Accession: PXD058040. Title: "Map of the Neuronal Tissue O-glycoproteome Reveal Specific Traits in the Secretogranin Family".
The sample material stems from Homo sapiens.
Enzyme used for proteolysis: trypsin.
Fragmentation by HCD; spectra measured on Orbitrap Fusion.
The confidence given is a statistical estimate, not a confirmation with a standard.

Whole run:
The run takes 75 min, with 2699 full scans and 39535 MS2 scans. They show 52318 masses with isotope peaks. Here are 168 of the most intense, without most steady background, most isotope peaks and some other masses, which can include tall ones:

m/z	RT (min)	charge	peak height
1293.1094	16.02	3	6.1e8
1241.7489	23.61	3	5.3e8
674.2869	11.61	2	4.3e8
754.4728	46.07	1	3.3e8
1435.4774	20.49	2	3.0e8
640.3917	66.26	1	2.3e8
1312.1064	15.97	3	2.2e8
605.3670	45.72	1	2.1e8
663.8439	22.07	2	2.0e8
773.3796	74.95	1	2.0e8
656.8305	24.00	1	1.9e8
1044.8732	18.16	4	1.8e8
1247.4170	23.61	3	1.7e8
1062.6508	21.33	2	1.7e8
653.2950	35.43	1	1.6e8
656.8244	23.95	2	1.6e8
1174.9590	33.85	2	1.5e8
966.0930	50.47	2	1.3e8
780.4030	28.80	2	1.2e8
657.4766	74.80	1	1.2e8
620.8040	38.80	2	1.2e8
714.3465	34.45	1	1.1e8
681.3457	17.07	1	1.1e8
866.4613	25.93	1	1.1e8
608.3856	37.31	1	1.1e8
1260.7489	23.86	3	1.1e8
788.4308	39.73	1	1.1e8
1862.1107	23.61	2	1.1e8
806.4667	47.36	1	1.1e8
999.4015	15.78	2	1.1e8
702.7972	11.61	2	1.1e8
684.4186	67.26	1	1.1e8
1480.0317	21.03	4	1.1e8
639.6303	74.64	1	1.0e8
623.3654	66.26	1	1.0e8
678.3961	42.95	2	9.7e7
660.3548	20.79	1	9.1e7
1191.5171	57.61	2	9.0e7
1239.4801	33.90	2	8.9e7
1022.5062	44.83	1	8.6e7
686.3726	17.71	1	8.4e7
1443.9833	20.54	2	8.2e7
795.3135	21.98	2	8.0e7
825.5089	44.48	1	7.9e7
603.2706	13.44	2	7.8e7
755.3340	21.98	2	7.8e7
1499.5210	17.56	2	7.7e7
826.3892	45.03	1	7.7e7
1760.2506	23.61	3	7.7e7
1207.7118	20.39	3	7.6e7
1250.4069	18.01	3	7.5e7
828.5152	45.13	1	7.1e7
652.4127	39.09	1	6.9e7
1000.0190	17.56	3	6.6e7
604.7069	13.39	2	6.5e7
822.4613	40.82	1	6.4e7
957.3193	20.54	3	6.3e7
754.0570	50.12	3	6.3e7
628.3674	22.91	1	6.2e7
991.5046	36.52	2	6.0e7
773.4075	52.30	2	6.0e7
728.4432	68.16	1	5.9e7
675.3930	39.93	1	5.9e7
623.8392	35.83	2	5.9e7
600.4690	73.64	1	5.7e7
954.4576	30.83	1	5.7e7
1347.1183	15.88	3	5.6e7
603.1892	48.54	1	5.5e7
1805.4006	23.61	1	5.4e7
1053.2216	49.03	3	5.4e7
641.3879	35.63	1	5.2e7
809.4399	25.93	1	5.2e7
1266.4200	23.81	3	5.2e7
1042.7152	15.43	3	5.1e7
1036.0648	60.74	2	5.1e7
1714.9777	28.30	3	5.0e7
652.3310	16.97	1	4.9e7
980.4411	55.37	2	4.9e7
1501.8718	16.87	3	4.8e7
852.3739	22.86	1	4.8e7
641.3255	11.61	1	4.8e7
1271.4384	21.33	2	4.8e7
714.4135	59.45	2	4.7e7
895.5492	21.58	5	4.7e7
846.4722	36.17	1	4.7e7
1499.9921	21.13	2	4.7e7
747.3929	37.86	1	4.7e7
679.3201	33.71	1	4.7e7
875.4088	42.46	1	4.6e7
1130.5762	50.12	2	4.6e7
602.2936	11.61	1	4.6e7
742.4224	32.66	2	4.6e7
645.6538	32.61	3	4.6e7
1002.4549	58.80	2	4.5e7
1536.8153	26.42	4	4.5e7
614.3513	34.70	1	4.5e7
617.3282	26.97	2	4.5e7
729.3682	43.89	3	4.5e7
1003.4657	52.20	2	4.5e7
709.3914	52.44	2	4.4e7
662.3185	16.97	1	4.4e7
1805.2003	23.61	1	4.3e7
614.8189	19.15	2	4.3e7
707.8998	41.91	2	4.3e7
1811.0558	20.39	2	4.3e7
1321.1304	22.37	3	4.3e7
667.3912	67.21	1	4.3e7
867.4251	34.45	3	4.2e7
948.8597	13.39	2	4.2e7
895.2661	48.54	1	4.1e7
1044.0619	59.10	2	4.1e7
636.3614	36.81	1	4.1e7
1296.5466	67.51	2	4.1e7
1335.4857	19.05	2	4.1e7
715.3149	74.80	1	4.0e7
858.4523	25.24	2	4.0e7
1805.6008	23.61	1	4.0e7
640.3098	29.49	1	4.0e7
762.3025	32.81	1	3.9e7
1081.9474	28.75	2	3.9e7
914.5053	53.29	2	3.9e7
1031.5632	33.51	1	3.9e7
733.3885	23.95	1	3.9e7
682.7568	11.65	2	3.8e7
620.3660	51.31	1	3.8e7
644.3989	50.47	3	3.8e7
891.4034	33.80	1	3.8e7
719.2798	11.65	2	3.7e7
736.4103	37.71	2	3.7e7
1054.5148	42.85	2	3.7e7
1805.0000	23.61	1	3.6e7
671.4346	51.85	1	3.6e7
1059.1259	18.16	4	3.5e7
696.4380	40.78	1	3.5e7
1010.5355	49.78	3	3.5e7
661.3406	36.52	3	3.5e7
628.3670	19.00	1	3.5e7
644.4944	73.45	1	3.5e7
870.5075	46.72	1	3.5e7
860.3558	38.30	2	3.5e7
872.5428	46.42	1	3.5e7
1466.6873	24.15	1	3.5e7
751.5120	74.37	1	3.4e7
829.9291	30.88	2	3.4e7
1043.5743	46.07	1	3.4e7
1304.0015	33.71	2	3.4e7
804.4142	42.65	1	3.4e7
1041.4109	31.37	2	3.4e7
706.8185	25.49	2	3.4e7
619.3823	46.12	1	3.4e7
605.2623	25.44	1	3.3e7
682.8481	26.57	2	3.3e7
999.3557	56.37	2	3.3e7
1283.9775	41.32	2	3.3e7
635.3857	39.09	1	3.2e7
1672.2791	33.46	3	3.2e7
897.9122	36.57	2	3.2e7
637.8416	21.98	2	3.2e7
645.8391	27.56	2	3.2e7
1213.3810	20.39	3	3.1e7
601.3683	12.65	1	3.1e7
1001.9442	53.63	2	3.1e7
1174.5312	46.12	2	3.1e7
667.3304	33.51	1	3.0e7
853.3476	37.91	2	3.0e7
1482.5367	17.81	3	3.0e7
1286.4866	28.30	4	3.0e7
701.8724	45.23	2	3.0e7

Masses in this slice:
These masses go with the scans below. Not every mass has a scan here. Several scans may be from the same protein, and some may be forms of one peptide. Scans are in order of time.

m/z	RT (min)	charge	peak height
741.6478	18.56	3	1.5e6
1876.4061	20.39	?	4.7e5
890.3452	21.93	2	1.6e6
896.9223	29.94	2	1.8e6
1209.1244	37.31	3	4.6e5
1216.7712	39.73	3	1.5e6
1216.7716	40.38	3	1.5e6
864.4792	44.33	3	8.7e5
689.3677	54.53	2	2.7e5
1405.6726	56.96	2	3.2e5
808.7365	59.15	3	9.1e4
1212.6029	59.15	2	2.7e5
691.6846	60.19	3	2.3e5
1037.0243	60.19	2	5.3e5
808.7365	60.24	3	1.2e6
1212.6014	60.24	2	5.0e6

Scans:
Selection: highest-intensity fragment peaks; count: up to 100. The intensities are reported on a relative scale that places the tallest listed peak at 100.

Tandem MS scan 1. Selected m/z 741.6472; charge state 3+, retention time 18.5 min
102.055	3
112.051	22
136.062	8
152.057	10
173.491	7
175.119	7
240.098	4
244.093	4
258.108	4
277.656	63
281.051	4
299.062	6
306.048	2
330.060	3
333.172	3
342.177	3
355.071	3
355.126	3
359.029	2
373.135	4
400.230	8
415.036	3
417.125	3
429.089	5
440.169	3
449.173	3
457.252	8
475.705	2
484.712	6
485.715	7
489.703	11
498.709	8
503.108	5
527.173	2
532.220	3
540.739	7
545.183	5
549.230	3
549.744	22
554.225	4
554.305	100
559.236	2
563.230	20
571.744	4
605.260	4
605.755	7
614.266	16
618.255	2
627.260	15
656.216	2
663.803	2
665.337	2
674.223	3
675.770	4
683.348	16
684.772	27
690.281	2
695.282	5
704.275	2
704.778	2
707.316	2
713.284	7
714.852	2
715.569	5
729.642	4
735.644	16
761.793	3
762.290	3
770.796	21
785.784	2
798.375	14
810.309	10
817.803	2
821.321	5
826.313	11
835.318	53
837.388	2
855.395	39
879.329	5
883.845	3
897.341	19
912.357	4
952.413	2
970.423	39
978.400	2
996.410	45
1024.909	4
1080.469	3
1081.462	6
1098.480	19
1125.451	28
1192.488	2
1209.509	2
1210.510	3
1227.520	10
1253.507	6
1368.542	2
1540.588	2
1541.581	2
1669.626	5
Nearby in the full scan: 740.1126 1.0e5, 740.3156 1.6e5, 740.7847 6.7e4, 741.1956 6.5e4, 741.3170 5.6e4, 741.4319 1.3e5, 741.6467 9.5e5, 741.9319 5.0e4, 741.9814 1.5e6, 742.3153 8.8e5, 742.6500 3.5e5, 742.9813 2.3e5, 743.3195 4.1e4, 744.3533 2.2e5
Top candidate: MREDYDSVEQDGDEPGPQR - 0.99
Protein: RNA-binding protein 8A (RBM8A, Q9Y5S9)
Peak identities:
ion	m/z
y5	554.305
y5^2	277.656
b14^2	835.318
b8	996.410
y9	970.423
y8	855.395
b9	1125.451
b11^2	684.772
y10^2	549.744
b13^2	770.796
b9^2	563.230
y10	1098.480
b7	897.341
y6	683.348
prec-18^3	735.644
y11^2	614.266
b10^2	627.260
y7	798.375
b8-18^2	489.703
b14-18^2	826.313
y11	1227.520
b6	810.309
y3	400.230
b8^2	498.709
y4	457.252
b12^2	713.284
y9^2	485.715
y11-17^2	605.755
y1	175.119
y10-18^2	540.739
b10	1253.507
y10-17	1081.462
b14	1669.626
b7-18	879.329
b5	695.282
b16^2	912.357
internal-EQ	258.108
internal-EQD	373.135
y11-18^2	605.260
b9-18^2	554.225
internal-EQ-18	240.098
internal-QD	244.093
b18^2	1024.909
b11-18^2	675.770
b13-17^2	762.290
internal-EQD-18	355.126
b15^2	883.845
y6^2	342.177
internal-DGDE	417.125
y11-18 M+1	1210.510
b4	532.220
b7^2	449.173
b13-18^2	761.793
immonium E	102.055
b7-18^2	440.169
y6-18^2	333.172
y10-18	1080.469
y12^2	663.803
b8-18	978.400
y9-18	952.413
y8-18	837.388
y11-18	1209.509
b12-18^2 M+1	704.778
b10-18^2	618.255
b13 M+1	1541.581
y13^2	707.316
b12-18^2	704.275
b11	1368.542
y6-18	665.337
b13	1540.588

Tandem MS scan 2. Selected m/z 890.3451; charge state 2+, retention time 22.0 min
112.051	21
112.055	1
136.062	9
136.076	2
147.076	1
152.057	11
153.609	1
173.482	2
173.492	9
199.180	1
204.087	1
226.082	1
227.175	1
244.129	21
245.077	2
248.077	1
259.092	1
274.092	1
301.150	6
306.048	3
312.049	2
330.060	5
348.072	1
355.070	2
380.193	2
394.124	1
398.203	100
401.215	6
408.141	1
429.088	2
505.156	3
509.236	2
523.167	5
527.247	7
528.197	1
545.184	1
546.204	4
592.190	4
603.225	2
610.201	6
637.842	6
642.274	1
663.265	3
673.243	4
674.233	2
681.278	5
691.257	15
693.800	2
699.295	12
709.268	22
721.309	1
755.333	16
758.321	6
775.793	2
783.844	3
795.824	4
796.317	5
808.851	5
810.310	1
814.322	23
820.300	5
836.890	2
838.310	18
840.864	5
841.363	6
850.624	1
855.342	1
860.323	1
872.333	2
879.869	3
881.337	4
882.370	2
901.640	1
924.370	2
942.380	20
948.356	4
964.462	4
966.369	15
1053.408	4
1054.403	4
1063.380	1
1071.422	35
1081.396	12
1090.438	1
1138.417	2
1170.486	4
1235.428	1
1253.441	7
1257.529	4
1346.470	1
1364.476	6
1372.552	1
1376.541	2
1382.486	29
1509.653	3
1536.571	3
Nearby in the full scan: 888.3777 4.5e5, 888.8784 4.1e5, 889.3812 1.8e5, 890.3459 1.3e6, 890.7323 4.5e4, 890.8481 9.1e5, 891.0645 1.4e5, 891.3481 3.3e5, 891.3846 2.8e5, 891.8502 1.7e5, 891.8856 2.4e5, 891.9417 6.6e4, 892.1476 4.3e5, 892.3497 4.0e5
Top candidate: EDYDSVEQDGDEPGPQ - 0.99
Protein: RNA-binding protein 8A (RBM8A, Q9Y5S9)
Peak identities:
ion	m/z
y4	398.203
y10	1071.422
b12	1382.486
y8	814.322
b6	709.268
y2	244.129
y9	942.380
b7	838.310
b8	966.369
b6-18	691.257
y7	699.295
b9	1081.396
y5	527.247
b11	1253.441
b5	610.201
b12-18	1364.476
y3	301.150
y8-18	796.317
b4	523.167
b7-18	820.300
y7-18	681.278
prec-18^2	881.337
y11	1170.486
y12	1257.529
b5-18	592.190
b8-18	948.356
y10-17	1054.403
y10-18	1053.408
b4-18	505.156
b14	1536.571
y9-18	924.370
y5-18	509.236
b2	245.077
b10	1138.417
y4-18	380.193
immonium Y	136.076
y13	1372.552
b11-18	1235.428
b3	408.141
y1	147.076
b9-18	1063.380
y6	642.274
a7	810.310
internal-DYD	394.124

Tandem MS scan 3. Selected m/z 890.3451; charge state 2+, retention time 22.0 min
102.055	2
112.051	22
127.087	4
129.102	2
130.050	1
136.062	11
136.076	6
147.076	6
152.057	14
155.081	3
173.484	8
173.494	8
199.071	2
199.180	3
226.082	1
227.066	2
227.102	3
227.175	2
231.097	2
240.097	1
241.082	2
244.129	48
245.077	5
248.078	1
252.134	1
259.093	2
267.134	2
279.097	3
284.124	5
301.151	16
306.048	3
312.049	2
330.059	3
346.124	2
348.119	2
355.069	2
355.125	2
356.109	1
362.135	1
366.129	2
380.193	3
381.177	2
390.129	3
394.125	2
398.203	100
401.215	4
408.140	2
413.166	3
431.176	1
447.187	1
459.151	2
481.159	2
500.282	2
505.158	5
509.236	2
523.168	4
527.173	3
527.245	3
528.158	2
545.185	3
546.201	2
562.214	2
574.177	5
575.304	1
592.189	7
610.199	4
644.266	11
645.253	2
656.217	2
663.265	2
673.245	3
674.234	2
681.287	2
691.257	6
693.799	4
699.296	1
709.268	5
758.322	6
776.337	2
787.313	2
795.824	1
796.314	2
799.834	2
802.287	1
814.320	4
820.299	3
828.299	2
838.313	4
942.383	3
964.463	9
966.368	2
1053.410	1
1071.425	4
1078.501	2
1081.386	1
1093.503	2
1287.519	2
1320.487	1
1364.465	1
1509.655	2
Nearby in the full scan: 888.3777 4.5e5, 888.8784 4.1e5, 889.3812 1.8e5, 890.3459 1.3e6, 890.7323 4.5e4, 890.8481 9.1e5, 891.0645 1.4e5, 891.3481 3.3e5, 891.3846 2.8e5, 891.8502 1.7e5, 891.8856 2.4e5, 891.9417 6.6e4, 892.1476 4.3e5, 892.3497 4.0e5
The same precursor as scan 2 and at about the same time. Recurring here: that scan's y2, y3, y4, y5, y7, y8, y9 and y10.
Top candidate: EDYDSVEQDGDEPGPQ - 0.99
Protein: RNA-binding protein 8A (RBM8A, Q9Y5S9)
Peak identities:
ion	m/z
y4	398.203
y2	244.129
y3	301.151
b5-18	592.189
b6-18	691.257
y1	147.076
immonium Y	136.076
b4-18	505.158
b6	709.268
b2	245.077
y3-17	284.124
y8	814.320
b4	523.168
internal-PG-28	127.087
b5	610.199
b7	838.313
y10	1071.425
b3-18	390.129
internal-DY	279.097
y2-17	227.102
b7-18	820.299
y4-18	380.193
y9	942.383
internal-PG	155.081
y5	527.245
y7-18	681.287
b2-18	227.066
a1	102.055
y5-18	509.236
y4-17	381.177
internal-DYD	394.125
y8-18	796.314
internal-YDS-18	348.119
b3	408.140
b8	966.368
internal-YDS	366.129
internal-DYDS	481.159
b12-18	1364.465
b9	1081.386
y1-17	130.050
y10-18	1053.410
internal-PGP	252.134
y7	699.296
internal-DSVE	431.176

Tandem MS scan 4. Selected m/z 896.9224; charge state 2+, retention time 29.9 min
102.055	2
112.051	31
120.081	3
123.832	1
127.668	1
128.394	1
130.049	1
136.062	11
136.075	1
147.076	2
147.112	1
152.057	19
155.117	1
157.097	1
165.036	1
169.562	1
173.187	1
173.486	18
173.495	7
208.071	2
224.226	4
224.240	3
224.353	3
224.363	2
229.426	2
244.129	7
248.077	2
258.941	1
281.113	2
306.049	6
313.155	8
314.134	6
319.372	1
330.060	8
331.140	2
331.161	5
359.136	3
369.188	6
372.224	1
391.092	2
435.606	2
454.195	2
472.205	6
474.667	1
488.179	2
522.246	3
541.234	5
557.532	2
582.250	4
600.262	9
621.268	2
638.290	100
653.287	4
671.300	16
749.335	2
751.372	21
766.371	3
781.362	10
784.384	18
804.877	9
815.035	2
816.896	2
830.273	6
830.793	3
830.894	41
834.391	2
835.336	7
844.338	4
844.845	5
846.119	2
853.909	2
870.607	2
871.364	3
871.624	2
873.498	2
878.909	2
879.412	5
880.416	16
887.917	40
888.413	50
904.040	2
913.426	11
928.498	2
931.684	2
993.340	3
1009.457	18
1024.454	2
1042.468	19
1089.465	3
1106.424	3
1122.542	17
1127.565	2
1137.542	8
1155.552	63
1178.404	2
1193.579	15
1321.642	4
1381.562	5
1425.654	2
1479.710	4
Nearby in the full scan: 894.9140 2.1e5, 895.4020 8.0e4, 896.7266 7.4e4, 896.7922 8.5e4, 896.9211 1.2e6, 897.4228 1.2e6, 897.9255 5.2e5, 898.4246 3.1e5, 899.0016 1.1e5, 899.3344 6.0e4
Top candidate: SPEGTQALEELPGDHVN - 0.98
Protein: Insulin-like growth factor-binding protein-like 1 (IGFBPL1, Q8WX77)
Peak identities:
ion	m/z
y6	638.290
b11	1155.552
prec-17^2	888.413
b16^2	830.894
prec-18^2	887.917
y7	751.372
b10	1042.468
y9	1009.457
b8	784.384
y10	1122.542
b7	671.300
y8	880.416
y11	1193.579
b9	913.426
b15^2	781.362
y15^2	804.877
b6	600.262
b11-18	1137.542
b5	472.205
b3	314.134
y3	369.188
y5	541.234
y14	1479.710
y12	1321.642
b6-18	582.250
b7-18	653.287
b8-18	766.371
a11	1127.565
immonium E	102.055
b10-18	1024.454
y6-17	621.268
b5-18	454.195
a2	157.097

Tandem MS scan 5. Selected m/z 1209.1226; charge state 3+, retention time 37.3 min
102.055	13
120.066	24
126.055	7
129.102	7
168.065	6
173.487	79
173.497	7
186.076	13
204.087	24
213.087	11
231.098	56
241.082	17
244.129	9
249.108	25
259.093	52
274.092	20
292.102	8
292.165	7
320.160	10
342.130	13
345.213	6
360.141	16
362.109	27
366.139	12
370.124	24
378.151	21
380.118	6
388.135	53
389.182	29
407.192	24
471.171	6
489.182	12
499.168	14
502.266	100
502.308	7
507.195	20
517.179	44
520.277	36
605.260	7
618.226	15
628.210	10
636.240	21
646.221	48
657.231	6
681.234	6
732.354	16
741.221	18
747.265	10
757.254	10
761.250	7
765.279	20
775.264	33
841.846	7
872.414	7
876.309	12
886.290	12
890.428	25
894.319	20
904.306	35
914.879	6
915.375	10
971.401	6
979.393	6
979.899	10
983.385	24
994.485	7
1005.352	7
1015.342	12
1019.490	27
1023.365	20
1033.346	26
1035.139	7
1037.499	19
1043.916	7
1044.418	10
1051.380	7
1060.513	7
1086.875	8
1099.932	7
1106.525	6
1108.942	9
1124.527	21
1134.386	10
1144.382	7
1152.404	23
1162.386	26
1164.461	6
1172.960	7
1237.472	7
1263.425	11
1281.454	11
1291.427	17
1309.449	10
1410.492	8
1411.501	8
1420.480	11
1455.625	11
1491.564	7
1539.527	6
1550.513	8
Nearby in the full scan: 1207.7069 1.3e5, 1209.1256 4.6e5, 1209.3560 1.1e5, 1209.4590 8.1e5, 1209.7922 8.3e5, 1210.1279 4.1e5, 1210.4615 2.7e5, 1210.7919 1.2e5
Top candidate: [+57.0215]-VYSLPDGTFSSDEDEEEEEEEEEEEEEEET - 0.55; none of these - 0.45
Protein: Eukaryotic translation initiation factor 3 subunit D (EIF3D, O15371), if the peptide is right
Peak identities:
ion	m/z
b4-18	502.266
y2-18	231.098
internal-EEE	388.135
internal-EE	259.093
internal-EEEE	517.179
b4	520.277
b3-18	389.182
b9-18	1019.490
b8	890.428
y2	249.108
internal-EEE-18	370.124
y1	120.066
b3	407.192
y9	1152.404
y5	636.240
b10	1124.527
y3	378.151
y6	765.279
y8	1023.365
y4	507.195
y7	894.319
b9	1037.499
internal-EE-18	241.082
b6	732.354
y3-18	360.141
y5-18	618.226
y1-18	102.055
y7-18	876.309
y4-18	489.182
b13	1455.625
y10	1281.454
internal-PD	213.087
b2	320.160
y6-18	747.265
y9-18	1134.386
y11 M+1	1411.501
y11	1410.492
internal-PDGTFS	605.260
a1	129.102
y8-18	1005.352
b8-18	872.414
a2	292.165
b10-18	1106.525
y12	1539.527

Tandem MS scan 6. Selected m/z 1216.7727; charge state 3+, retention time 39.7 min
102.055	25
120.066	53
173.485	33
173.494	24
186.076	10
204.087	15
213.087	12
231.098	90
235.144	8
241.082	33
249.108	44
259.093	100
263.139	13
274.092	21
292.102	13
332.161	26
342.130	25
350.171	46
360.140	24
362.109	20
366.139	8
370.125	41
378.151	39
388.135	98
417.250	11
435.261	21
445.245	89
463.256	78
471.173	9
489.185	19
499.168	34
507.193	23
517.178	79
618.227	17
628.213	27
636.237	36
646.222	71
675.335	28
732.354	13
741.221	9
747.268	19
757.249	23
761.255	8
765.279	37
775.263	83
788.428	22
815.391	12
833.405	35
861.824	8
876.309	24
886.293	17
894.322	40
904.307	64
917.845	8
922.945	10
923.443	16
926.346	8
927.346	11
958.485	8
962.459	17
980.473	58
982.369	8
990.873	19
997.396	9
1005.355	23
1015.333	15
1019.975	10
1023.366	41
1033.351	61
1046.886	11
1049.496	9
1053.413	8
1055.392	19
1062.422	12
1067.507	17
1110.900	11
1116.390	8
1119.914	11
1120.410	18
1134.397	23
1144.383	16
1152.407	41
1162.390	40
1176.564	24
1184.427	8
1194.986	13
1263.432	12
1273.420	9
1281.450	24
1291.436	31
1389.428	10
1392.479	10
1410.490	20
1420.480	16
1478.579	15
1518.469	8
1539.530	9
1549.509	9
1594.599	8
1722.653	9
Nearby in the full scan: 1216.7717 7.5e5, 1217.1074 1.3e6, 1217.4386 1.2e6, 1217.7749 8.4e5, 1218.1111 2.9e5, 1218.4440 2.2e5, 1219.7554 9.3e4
Top candidate: VYSLPDGTFSS[+79.9663]DEDEEEEEEEEEEEEEEET - 0.80; VYSLPDGTFS[+79.9663]SDEDEEEEEEEEEEEEEEET - 0.05; none of these - 0.15
The site of the modification is ambiguous.
Protein: Eukaryotic translation initiation factor 3 subunit D (EIF3D, O15371)
Peak identities (first sequence):
ion	m/z
internal-EE	259.093
internal-EEE	388.135
y2-18	231.098
b4-18	445.245
internal-EEEE	517.178
b4	463.256
b9	980.473
y1	120.066
b3	350.171
y2	249.108
internal-EEE-18	370.125
y8	1023.366
y9	1152.407
y7	894.322
y3	378.151
y6	765.279
y5	636.237
b8	833.405
internal-EE-18	241.082
b6	675.335
b3-18	332.161
y1-18	102.055
y3-18	360.140
y7-18	876.309
y10	1281.450
y8-18	1005.355
y4	507.193
y9-18	1134.397
a4	435.261
y11	1410.490
y6-18	747.268
y4-18	489.185
b10	1067.507
y5-18	618.227
b9-18	962.459
b13	1478.579
b2	263.139
b7	732.354
b8-18	815.391
internal-PD	213.087
y10-18	1263.432
y11-18	1392.479
b15	1722.653
b10-18	1049.496
y12	1539.530
a2	235.144

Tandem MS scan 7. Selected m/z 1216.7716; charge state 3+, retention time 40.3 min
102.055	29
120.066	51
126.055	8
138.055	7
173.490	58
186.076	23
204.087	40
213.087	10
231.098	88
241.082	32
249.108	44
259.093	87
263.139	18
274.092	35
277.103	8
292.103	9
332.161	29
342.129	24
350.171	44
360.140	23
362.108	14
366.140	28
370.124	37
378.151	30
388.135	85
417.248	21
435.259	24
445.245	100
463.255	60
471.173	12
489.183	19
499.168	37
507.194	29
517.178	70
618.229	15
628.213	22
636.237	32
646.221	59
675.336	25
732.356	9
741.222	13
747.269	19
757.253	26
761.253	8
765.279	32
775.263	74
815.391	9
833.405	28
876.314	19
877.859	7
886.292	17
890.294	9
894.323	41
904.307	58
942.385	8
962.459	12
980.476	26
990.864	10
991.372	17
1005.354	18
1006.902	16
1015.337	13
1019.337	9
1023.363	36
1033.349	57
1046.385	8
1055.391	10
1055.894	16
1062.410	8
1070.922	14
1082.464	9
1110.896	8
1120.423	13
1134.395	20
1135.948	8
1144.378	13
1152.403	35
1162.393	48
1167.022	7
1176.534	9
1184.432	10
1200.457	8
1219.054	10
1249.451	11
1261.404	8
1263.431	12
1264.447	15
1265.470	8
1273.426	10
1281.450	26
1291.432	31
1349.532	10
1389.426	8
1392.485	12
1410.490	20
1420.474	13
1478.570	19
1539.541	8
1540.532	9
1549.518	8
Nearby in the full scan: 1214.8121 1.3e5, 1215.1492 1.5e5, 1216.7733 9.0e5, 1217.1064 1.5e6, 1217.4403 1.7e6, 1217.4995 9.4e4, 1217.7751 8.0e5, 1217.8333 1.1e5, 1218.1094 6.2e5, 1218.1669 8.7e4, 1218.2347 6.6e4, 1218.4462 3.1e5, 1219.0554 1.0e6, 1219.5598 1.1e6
Top candidate: VYSLPDGTFSS[+79.9663]DEDEEEEEEEEEEEEEEET - 0.55; VYSLPDGTFS[+79.9663]SDEDEEEEEEEEEEEEEEET - 0.40
The site of the modification is ambiguous.
Protein: Eukaryotic translation initiation factor 3 subunit D (EIF3D, O15371)
Peak identities (first sequence):
ion	m/z
b4-18	445.245
y2-18	231.098
internal-EE	259.093
internal-EEE	388.135
internal-EEEE	517.178
b4	463.255
y1	120.066
y2	249.108
b3	350.171
y7	894.323
internal-EEE-18	370.124
y8	1023.363
y9	1152.403
y5	636.237
internal-EE-18	241.082
y6	765.279
y3	378.151
y4	507.194
b3-18	332.161
y1-18	102.055
b8	833.405
y10	1281.450
b9	980.476
b6	675.336
a4	435.259
y3-18	360.140
y9-18	1134.395
y11	1410.490
y7-18	876.314
y4-18	489.183
b13	1478.570
y6-18	747.269
y8-18	1005.354
b2	263.139
y5-18	618.229
y10-18	1263.431
y11-18	1392.485
b9-18	962.459
b12	1349.532
internal-PD	213.087
b7	732.356
b8-18	815.391
y12 M+1	1540.532
y12	1539.541

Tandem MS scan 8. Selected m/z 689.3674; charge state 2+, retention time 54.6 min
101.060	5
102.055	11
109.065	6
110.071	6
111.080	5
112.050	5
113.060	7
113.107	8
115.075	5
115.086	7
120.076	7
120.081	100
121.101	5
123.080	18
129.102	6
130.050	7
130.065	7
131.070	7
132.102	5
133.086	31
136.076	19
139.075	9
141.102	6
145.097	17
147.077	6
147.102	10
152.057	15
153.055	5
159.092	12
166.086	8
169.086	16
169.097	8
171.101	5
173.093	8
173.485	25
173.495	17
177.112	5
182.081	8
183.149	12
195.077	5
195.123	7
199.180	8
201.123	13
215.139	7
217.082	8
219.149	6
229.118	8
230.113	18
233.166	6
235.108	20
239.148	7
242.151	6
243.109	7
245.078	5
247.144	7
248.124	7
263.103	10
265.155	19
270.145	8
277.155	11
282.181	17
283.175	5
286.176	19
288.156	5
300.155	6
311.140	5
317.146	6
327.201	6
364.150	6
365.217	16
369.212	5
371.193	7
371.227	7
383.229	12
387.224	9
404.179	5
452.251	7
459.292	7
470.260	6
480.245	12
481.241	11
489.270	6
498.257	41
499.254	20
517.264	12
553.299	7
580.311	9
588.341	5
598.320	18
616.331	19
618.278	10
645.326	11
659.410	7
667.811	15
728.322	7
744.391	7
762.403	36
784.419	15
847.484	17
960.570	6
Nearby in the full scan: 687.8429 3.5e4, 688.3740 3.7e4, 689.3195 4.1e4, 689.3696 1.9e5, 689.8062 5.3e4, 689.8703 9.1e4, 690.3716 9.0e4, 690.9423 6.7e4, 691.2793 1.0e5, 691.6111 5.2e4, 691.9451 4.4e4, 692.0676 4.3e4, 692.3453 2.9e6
Top candidate: TQSSLVPALTDFV - 0.99
Protein: Protein CutA (CUTA, O60888)
Peak identities:
ion	m/z
immonium F	120.081
internal-PALTD	498.257
y7	762.403
b5-18	499.254
y2	265.155
b6	616.331
internal-ALT	286.176
b6-18	598.320
b2	230.113
internal-PAL	282.181
b8	784.419
b5	517.264
internal-PALT	383.229
internal-PALTDF	645.326
internal-SSLV	387.224
internal-SSL-18	270.145
y2-18	247.144
y7-18	744.391
a5	489.270
internal-TDF	364.150
b3	317.146
internal-SSL	288.156
b4	404.179

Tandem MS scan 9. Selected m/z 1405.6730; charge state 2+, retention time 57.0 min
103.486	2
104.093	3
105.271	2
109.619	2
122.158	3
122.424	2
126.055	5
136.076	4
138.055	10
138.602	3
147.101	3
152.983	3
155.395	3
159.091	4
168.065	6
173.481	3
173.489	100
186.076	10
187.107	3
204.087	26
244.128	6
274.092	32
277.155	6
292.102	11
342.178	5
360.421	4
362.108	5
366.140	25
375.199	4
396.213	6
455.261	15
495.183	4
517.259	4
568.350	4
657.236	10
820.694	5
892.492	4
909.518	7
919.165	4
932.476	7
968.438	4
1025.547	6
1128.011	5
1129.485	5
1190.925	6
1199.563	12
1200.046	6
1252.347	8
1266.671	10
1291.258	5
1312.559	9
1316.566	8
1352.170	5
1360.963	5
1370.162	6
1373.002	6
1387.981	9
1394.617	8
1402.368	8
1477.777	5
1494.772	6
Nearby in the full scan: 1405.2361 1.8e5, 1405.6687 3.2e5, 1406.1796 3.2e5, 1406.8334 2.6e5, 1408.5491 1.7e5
Top candidate: NNIILNNLDLEDINDFGDDGSLYIT - 0.90
Protein: Follistatin-related protein 5 (FSTL5, Q8N475)
Peak identities:
ion	m/z
b4	455.261
b11	1266.671
y12	1316.566
b8	909.518
b13	1494.772
y3	396.213
b3	342.178
b8-17	892.492
b5	568.350
immonium Y	136.076

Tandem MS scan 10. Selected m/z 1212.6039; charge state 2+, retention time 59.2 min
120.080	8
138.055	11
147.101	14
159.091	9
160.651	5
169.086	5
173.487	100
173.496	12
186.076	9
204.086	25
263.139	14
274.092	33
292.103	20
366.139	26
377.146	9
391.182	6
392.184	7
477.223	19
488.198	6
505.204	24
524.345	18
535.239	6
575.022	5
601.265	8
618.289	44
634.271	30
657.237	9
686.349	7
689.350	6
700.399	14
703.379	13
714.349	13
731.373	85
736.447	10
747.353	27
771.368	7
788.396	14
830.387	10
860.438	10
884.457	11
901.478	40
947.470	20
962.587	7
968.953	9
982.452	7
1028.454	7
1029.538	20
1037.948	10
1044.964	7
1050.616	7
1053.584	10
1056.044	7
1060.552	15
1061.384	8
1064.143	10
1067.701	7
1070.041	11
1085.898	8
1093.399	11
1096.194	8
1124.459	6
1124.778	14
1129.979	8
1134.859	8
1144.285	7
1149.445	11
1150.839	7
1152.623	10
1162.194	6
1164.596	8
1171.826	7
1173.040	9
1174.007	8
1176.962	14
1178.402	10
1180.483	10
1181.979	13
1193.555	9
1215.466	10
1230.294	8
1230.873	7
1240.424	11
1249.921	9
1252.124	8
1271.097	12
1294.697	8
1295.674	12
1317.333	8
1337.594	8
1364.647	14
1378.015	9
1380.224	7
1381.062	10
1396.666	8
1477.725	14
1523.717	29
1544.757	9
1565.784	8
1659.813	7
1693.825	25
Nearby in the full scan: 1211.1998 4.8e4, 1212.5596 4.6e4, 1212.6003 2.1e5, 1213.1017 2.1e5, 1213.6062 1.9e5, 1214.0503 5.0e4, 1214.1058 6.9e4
Top candidate: NDFQLIGIQDGYLSLLQDSGEV - 0.99
Protein: Eukaryotic translation initiation factor 5A-1 (EIF5A, P63241) (or a close relative)
Peak identities:
ion	m/z
b6	731.373
b5	618.289
b8	901.478
y6	634.271
y14	1523.717
y7	747.353
y16	1693.825
b4	505.204
y9	947.470
b9	1029.538
y10	1060.552
b7	788.396
b12	1364.647
b13	1477.725
b6-17	714.349
a6	703.379
b8-17	884.457
y8	860.438
b3	377.146
immonium F	120.080
b5-17	601.265
b7-17	771.368
y5-18	488.198
y4	391.182

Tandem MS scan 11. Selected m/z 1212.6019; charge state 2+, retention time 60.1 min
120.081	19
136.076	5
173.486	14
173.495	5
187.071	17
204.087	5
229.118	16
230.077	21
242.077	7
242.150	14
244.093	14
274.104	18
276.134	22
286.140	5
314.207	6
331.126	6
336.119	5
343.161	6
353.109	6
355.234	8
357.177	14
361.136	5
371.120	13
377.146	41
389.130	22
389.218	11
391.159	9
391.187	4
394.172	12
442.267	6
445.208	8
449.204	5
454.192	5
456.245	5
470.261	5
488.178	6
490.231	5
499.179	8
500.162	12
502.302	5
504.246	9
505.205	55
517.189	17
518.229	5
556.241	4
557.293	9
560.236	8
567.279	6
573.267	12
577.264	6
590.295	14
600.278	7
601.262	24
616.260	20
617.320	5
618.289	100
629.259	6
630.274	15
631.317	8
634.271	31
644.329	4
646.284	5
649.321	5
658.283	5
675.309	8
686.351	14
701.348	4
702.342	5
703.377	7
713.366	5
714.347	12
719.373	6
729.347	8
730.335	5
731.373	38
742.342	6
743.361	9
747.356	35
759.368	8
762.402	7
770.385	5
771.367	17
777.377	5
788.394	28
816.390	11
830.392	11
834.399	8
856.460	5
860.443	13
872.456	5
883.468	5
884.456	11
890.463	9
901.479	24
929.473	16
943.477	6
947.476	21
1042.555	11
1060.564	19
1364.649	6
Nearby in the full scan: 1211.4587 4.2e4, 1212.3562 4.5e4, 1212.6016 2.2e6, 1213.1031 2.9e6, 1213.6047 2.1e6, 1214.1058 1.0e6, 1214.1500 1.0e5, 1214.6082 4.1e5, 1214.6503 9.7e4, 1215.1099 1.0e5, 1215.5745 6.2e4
The same precursor as scan 10. Recurring here: scan 10's b8, b12, y4, y6, y7, y8, y9 and y10.
Top candidate: NDFQLIGIQDGYLSLLQDSGEV - 0.99
Protein: Eukaryotic translation initiation factor 5A-1 (EIF5A, P63241) (or a close relative)
Peak identities:
ion	m/z
b5	618.289
b4	505.205
b3	377.146
b6	731.373
y7	747.356
y6	634.271
b7	788.394
b5-17	601.262
b8	901.479
internal-DSGE	389.130
internal-FQ	276.134
b2	230.077
y9	947.476
y6-18	616.260
y10	1060.564
immonium F	120.081
internal-SGE	274.104
b7-17	771.367
internal-GE	187.071
y2-18	229.118
internal-QL	242.150
internal-QD	244.093
a5	590.295
internal-IQD	357.177
y8	860.443
b6-17	714.347
internal-FQL	389.218
b8-17	884.456
internal-DFQ	391.159
internal-DFQL	504.246
y7-18	729.347
internal-QLI	355.234
a6	703.377
b5-18	600.278
internal-QDS	331.126
internal-SLLQ	442.267
b4-17	488.178
b12	1364.649
internal-LSL	314.207
internal-LLQD	470.261
internal-FQLI	502.302
y3-18	286.140
immonium Y	136.076
b7-18	770.385
b6-18	713.366
internal-DGY	336.119
b8-18	883.468
internal-DGYL	449.204
y4	391.187

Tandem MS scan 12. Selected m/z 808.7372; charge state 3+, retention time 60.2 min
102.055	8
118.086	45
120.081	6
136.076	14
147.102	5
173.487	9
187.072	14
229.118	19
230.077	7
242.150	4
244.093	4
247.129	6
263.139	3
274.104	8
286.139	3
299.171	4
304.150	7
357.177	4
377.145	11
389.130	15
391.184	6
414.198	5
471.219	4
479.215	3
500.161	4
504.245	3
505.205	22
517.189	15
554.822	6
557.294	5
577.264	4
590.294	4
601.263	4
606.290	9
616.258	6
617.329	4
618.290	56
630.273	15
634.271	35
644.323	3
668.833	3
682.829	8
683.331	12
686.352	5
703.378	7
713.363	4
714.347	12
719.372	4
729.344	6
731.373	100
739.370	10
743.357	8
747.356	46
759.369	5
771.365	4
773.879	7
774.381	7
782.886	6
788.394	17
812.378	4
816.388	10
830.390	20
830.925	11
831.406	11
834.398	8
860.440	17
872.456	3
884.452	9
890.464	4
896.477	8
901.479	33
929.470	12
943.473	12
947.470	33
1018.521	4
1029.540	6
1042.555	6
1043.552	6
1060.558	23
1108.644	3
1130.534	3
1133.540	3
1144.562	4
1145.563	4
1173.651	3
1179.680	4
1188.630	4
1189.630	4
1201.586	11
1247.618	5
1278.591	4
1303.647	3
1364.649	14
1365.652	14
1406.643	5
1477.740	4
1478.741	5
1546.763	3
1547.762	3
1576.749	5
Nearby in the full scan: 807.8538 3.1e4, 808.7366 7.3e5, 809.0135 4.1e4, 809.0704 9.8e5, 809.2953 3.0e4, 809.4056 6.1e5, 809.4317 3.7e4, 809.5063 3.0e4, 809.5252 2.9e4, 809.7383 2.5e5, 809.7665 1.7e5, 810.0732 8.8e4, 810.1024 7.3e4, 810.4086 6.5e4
Same neutral mass as scan 11, at another charge and at about the same time. Shared peaks include that scan's b8, b12, y4, y6, y7, y8, y9 and y10.
Top candidate: NDFQLIGIQDGYLSLLQDSGEV - 0.99
Protein: Eukaryotic translation initiation factor 5A-1 (EIF5A, P63241) (or a close relative)
Peak identities:
ion	m/z
b6	731.373
b5	618.290
y7	747.356
y1	118.086
y6	634.271
b8	901.479
y9	947.470
y10	1060.558
b4	505.205
y2-18	229.118
b7	788.394
y8	860.440
internal-DSGE	389.130
b12 M+1	1365.652
b12	1364.649
immonium Y	136.076
internal-GE	187.072
b6-17	714.347
b11	1201.586
b3	377.145
b8-17	884.452
immonium E	102.055
internal-SGE	274.104
a6	703.378
b2	230.077
y3	304.150
y2	247.129
b9	1029.540
y6-18	616.258
y7-18	729.344
immonium F	120.081
y4	391.184
b13 M+1	1478.741
internal-GIQD	414.198
internal-IQD	357.177
internal-QL	242.150
internal-QD	244.093
b13	1477.740
b7-17	771.365
b5-17	601.263
internal-GIQ	299.171
a5	590.294
b6-18	713.363
b10 M+1	1145.563
b10	1144.562
b14-18 M+1	1547.762
y3-18	286.139
internal-DFQL	504.245
b14-18	1546.763

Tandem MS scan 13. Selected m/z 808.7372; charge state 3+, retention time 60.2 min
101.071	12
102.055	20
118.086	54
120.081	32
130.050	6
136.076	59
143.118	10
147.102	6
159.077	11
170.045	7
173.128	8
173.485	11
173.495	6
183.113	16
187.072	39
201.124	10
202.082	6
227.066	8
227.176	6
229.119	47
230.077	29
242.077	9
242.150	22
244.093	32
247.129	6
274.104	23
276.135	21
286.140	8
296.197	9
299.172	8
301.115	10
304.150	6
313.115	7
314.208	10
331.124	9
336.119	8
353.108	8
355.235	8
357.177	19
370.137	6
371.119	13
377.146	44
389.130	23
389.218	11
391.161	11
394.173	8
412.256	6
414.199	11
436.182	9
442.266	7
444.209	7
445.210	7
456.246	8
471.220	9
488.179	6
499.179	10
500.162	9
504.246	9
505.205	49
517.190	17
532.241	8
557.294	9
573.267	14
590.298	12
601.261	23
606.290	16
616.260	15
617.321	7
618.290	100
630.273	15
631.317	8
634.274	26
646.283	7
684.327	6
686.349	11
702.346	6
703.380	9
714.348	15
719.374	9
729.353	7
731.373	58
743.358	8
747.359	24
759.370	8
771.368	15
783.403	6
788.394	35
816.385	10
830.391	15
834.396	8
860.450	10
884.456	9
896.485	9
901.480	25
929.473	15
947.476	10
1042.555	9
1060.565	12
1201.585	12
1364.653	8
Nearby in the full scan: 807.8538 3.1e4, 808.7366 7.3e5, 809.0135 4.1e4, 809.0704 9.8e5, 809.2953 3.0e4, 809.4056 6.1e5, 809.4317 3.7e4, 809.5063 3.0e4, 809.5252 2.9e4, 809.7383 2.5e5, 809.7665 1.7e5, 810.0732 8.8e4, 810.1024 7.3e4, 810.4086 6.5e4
Same precursor as scan 12 and at about the same time. Recurring here: scan 12's b11, b12, y1, y2, y3, y6, y7 and y9.
Top candidate: NDFQLIGIQDGYLSLLQDSGEV - 0.99
Protein: Eukaryotic translation initiation factor 5A-1 (EIF5A, P63241) (or a close relative)
Peak identities:
ion	m/z
b5	618.290
immonium Y	136.076
b6	731.373
y1	118.086
b4	505.205
y2-18	229.119
b3	377.146
internal-GE	187.072
b7	788.394
internal-QD	244.093
immonium F	120.081
b2	230.077
y6	634.274
b8	901.480
y7	747.359
internal-DSGE	389.130
b5-17	601.261
internal-SGE	274.104
internal-QL	242.150
internal-FQ	276.135
immonium E	102.055
internal-IQD	357.177
internal-LS-18	183.113
b6-17	714.348
b7-17	771.368
y6-18	616.260
immonium Q	101.071
a5	590.298
b11	1201.585
internal-GE-28	159.077
internal-GIQD	414.199
internal-DFQ	391.161
internal-FQL	389.218
internal-LSL	314.208
internal-LS	201.124
y9	947.476
internal-QDG	301.115
internal-DFQL	504.246
internal-LSL-18	296.197
a6	703.380
b8-17	884.456
internal-QDS	331.124
y3-18	286.140
internal-DGY	336.119
internal-QLI	355.235
internal-LS-28	173.128
internal-GIQ	299.172
b12	1364.653
internal-LQDS	444.209
internal-SLLQ	442.266
internal-QDS-18	313.115
b4-17	488.179
y2	247.129
internal-LI	227.176
internal-QLIG	412.256
a2	202.082
y3	304.150

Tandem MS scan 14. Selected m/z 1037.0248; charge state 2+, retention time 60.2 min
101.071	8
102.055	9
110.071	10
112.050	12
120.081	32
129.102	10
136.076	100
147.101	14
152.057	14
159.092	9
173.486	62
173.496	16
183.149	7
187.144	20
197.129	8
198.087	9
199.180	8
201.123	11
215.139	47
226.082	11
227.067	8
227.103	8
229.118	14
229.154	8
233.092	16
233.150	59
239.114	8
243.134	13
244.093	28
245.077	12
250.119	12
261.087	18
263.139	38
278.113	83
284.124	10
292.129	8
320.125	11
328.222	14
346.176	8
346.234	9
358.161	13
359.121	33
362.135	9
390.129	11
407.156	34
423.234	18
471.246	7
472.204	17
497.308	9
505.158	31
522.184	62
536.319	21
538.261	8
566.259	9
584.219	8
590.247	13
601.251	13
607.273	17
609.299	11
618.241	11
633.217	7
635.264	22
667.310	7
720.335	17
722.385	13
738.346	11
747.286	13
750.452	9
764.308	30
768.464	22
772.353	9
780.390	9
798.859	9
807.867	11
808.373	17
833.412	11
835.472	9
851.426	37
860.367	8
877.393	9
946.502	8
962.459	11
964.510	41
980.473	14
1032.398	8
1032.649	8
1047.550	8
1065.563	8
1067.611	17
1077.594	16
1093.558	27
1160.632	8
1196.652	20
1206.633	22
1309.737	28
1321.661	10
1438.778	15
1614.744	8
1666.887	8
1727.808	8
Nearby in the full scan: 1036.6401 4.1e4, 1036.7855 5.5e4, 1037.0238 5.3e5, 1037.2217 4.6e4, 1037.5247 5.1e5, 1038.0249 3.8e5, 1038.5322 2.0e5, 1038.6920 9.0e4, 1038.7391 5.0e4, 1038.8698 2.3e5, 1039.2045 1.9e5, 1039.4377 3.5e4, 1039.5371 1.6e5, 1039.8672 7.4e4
Top candidate: YNEDLELEDAIHTAILTL - 0.99
Protein: Proteasome subunit alpha type-2 (PSMA2, P25787)
Peak identities:
ion	m/z
immonium Y	136.076
b2	278.113
b4	522.184
y2	233.150
y2-18	215.139
b3	407.156
internal-NED	359.121
b4-17	505.158
b6	764.308
y12	1309.737
internal-NE	244.093
b5	635.264
y7	768.464
y11	1196.652
b2-17	261.087
internal-AIHT	423.234
a5	607.273
y10	1067.611
internal-NEDL	472.204
b14^2 M+1	808.373
y13	1438.778
internal-DL	229.118
y3-18	328.222
internal-EDL	358.161
b6-17	747.286
internal-LE	243.134
a2	250.119
internal-ED	245.077
internal-DL-28	201.123
b5-17	618.241
b3-17	390.129
b14^2	807.867
internal-NE-18	226.082
immonium H	110.071
y7-18	750.452
b7	877.393
immonium E	102.055
b13^2	772.353
y3	346.234
b14-18^2	798.859
y15	1666.887
b7-17	860.367
internal-ED-18	227.067
internal-HT	239.114
b15	1727.808
internal-DLEL	471.246

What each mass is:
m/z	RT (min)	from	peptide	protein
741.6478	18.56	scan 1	MREDYDSVEQDGDEPGPQR	RBM8A
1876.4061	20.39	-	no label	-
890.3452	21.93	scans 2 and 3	EDYDSVEQDGDEPGPQ	RBM8A
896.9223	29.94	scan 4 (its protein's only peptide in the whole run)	SPEGTQALEELPGDHVN	IGFBPL1 (rests on one peptide)
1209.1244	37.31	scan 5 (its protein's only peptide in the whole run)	[+57.0215]-VYSLPDGTFSSDEDEEEEEEEEEEEEEEET (uncertain)	EIF3D, if the peptide is right (rests on one peptide)
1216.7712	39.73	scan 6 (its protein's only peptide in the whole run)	VYSLPDGTFSS[+79.9663]DEDEEEEEEEEEEEEEEET (site uncertain)	EIF3D (rests on one peptide)
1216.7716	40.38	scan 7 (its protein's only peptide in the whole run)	VYSLPDGTFSS[+79.9663]DEDEEEEEEEEEEEEEEET (site uncertain)	EIF3D (rests on one peptide)
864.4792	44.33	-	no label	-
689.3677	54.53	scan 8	TQSSLVPALTDFV	CUTA
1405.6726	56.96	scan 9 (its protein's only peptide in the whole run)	NNIILNNLDLEDINDFGDDGSLYIT	FSTL5 (rests on one peptide)
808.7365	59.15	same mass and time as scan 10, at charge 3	NDFQLIGIQDGYLSLLQDSGEV	EIF5A (or a close relative)
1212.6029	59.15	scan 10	NDFQLIGIQDGYLSLLQDSGEV	EIF5A (or a close relative)
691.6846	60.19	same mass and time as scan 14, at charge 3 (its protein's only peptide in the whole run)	YNEDLELEDAIHTAILTL	PSMA2 (rests on one peptide)
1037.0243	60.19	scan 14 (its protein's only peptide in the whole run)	YNEDLELEDAIHTAILTL	PSMA2 (rests on one peptide)
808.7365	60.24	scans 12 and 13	NDFQLIGIQDGYLSLLQDSGEV	EIF5A (or a close relative)
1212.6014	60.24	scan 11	NDFQLIGIQDGYLSLLQDSGEV	EIF5A (or a close relative)

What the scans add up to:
- Scans 1, 2 and 3: 2 peptides of RNA-binding protein 8A (RBM8A, Q9Y5S9). These scans cover residues 50-68 of its 174 residues.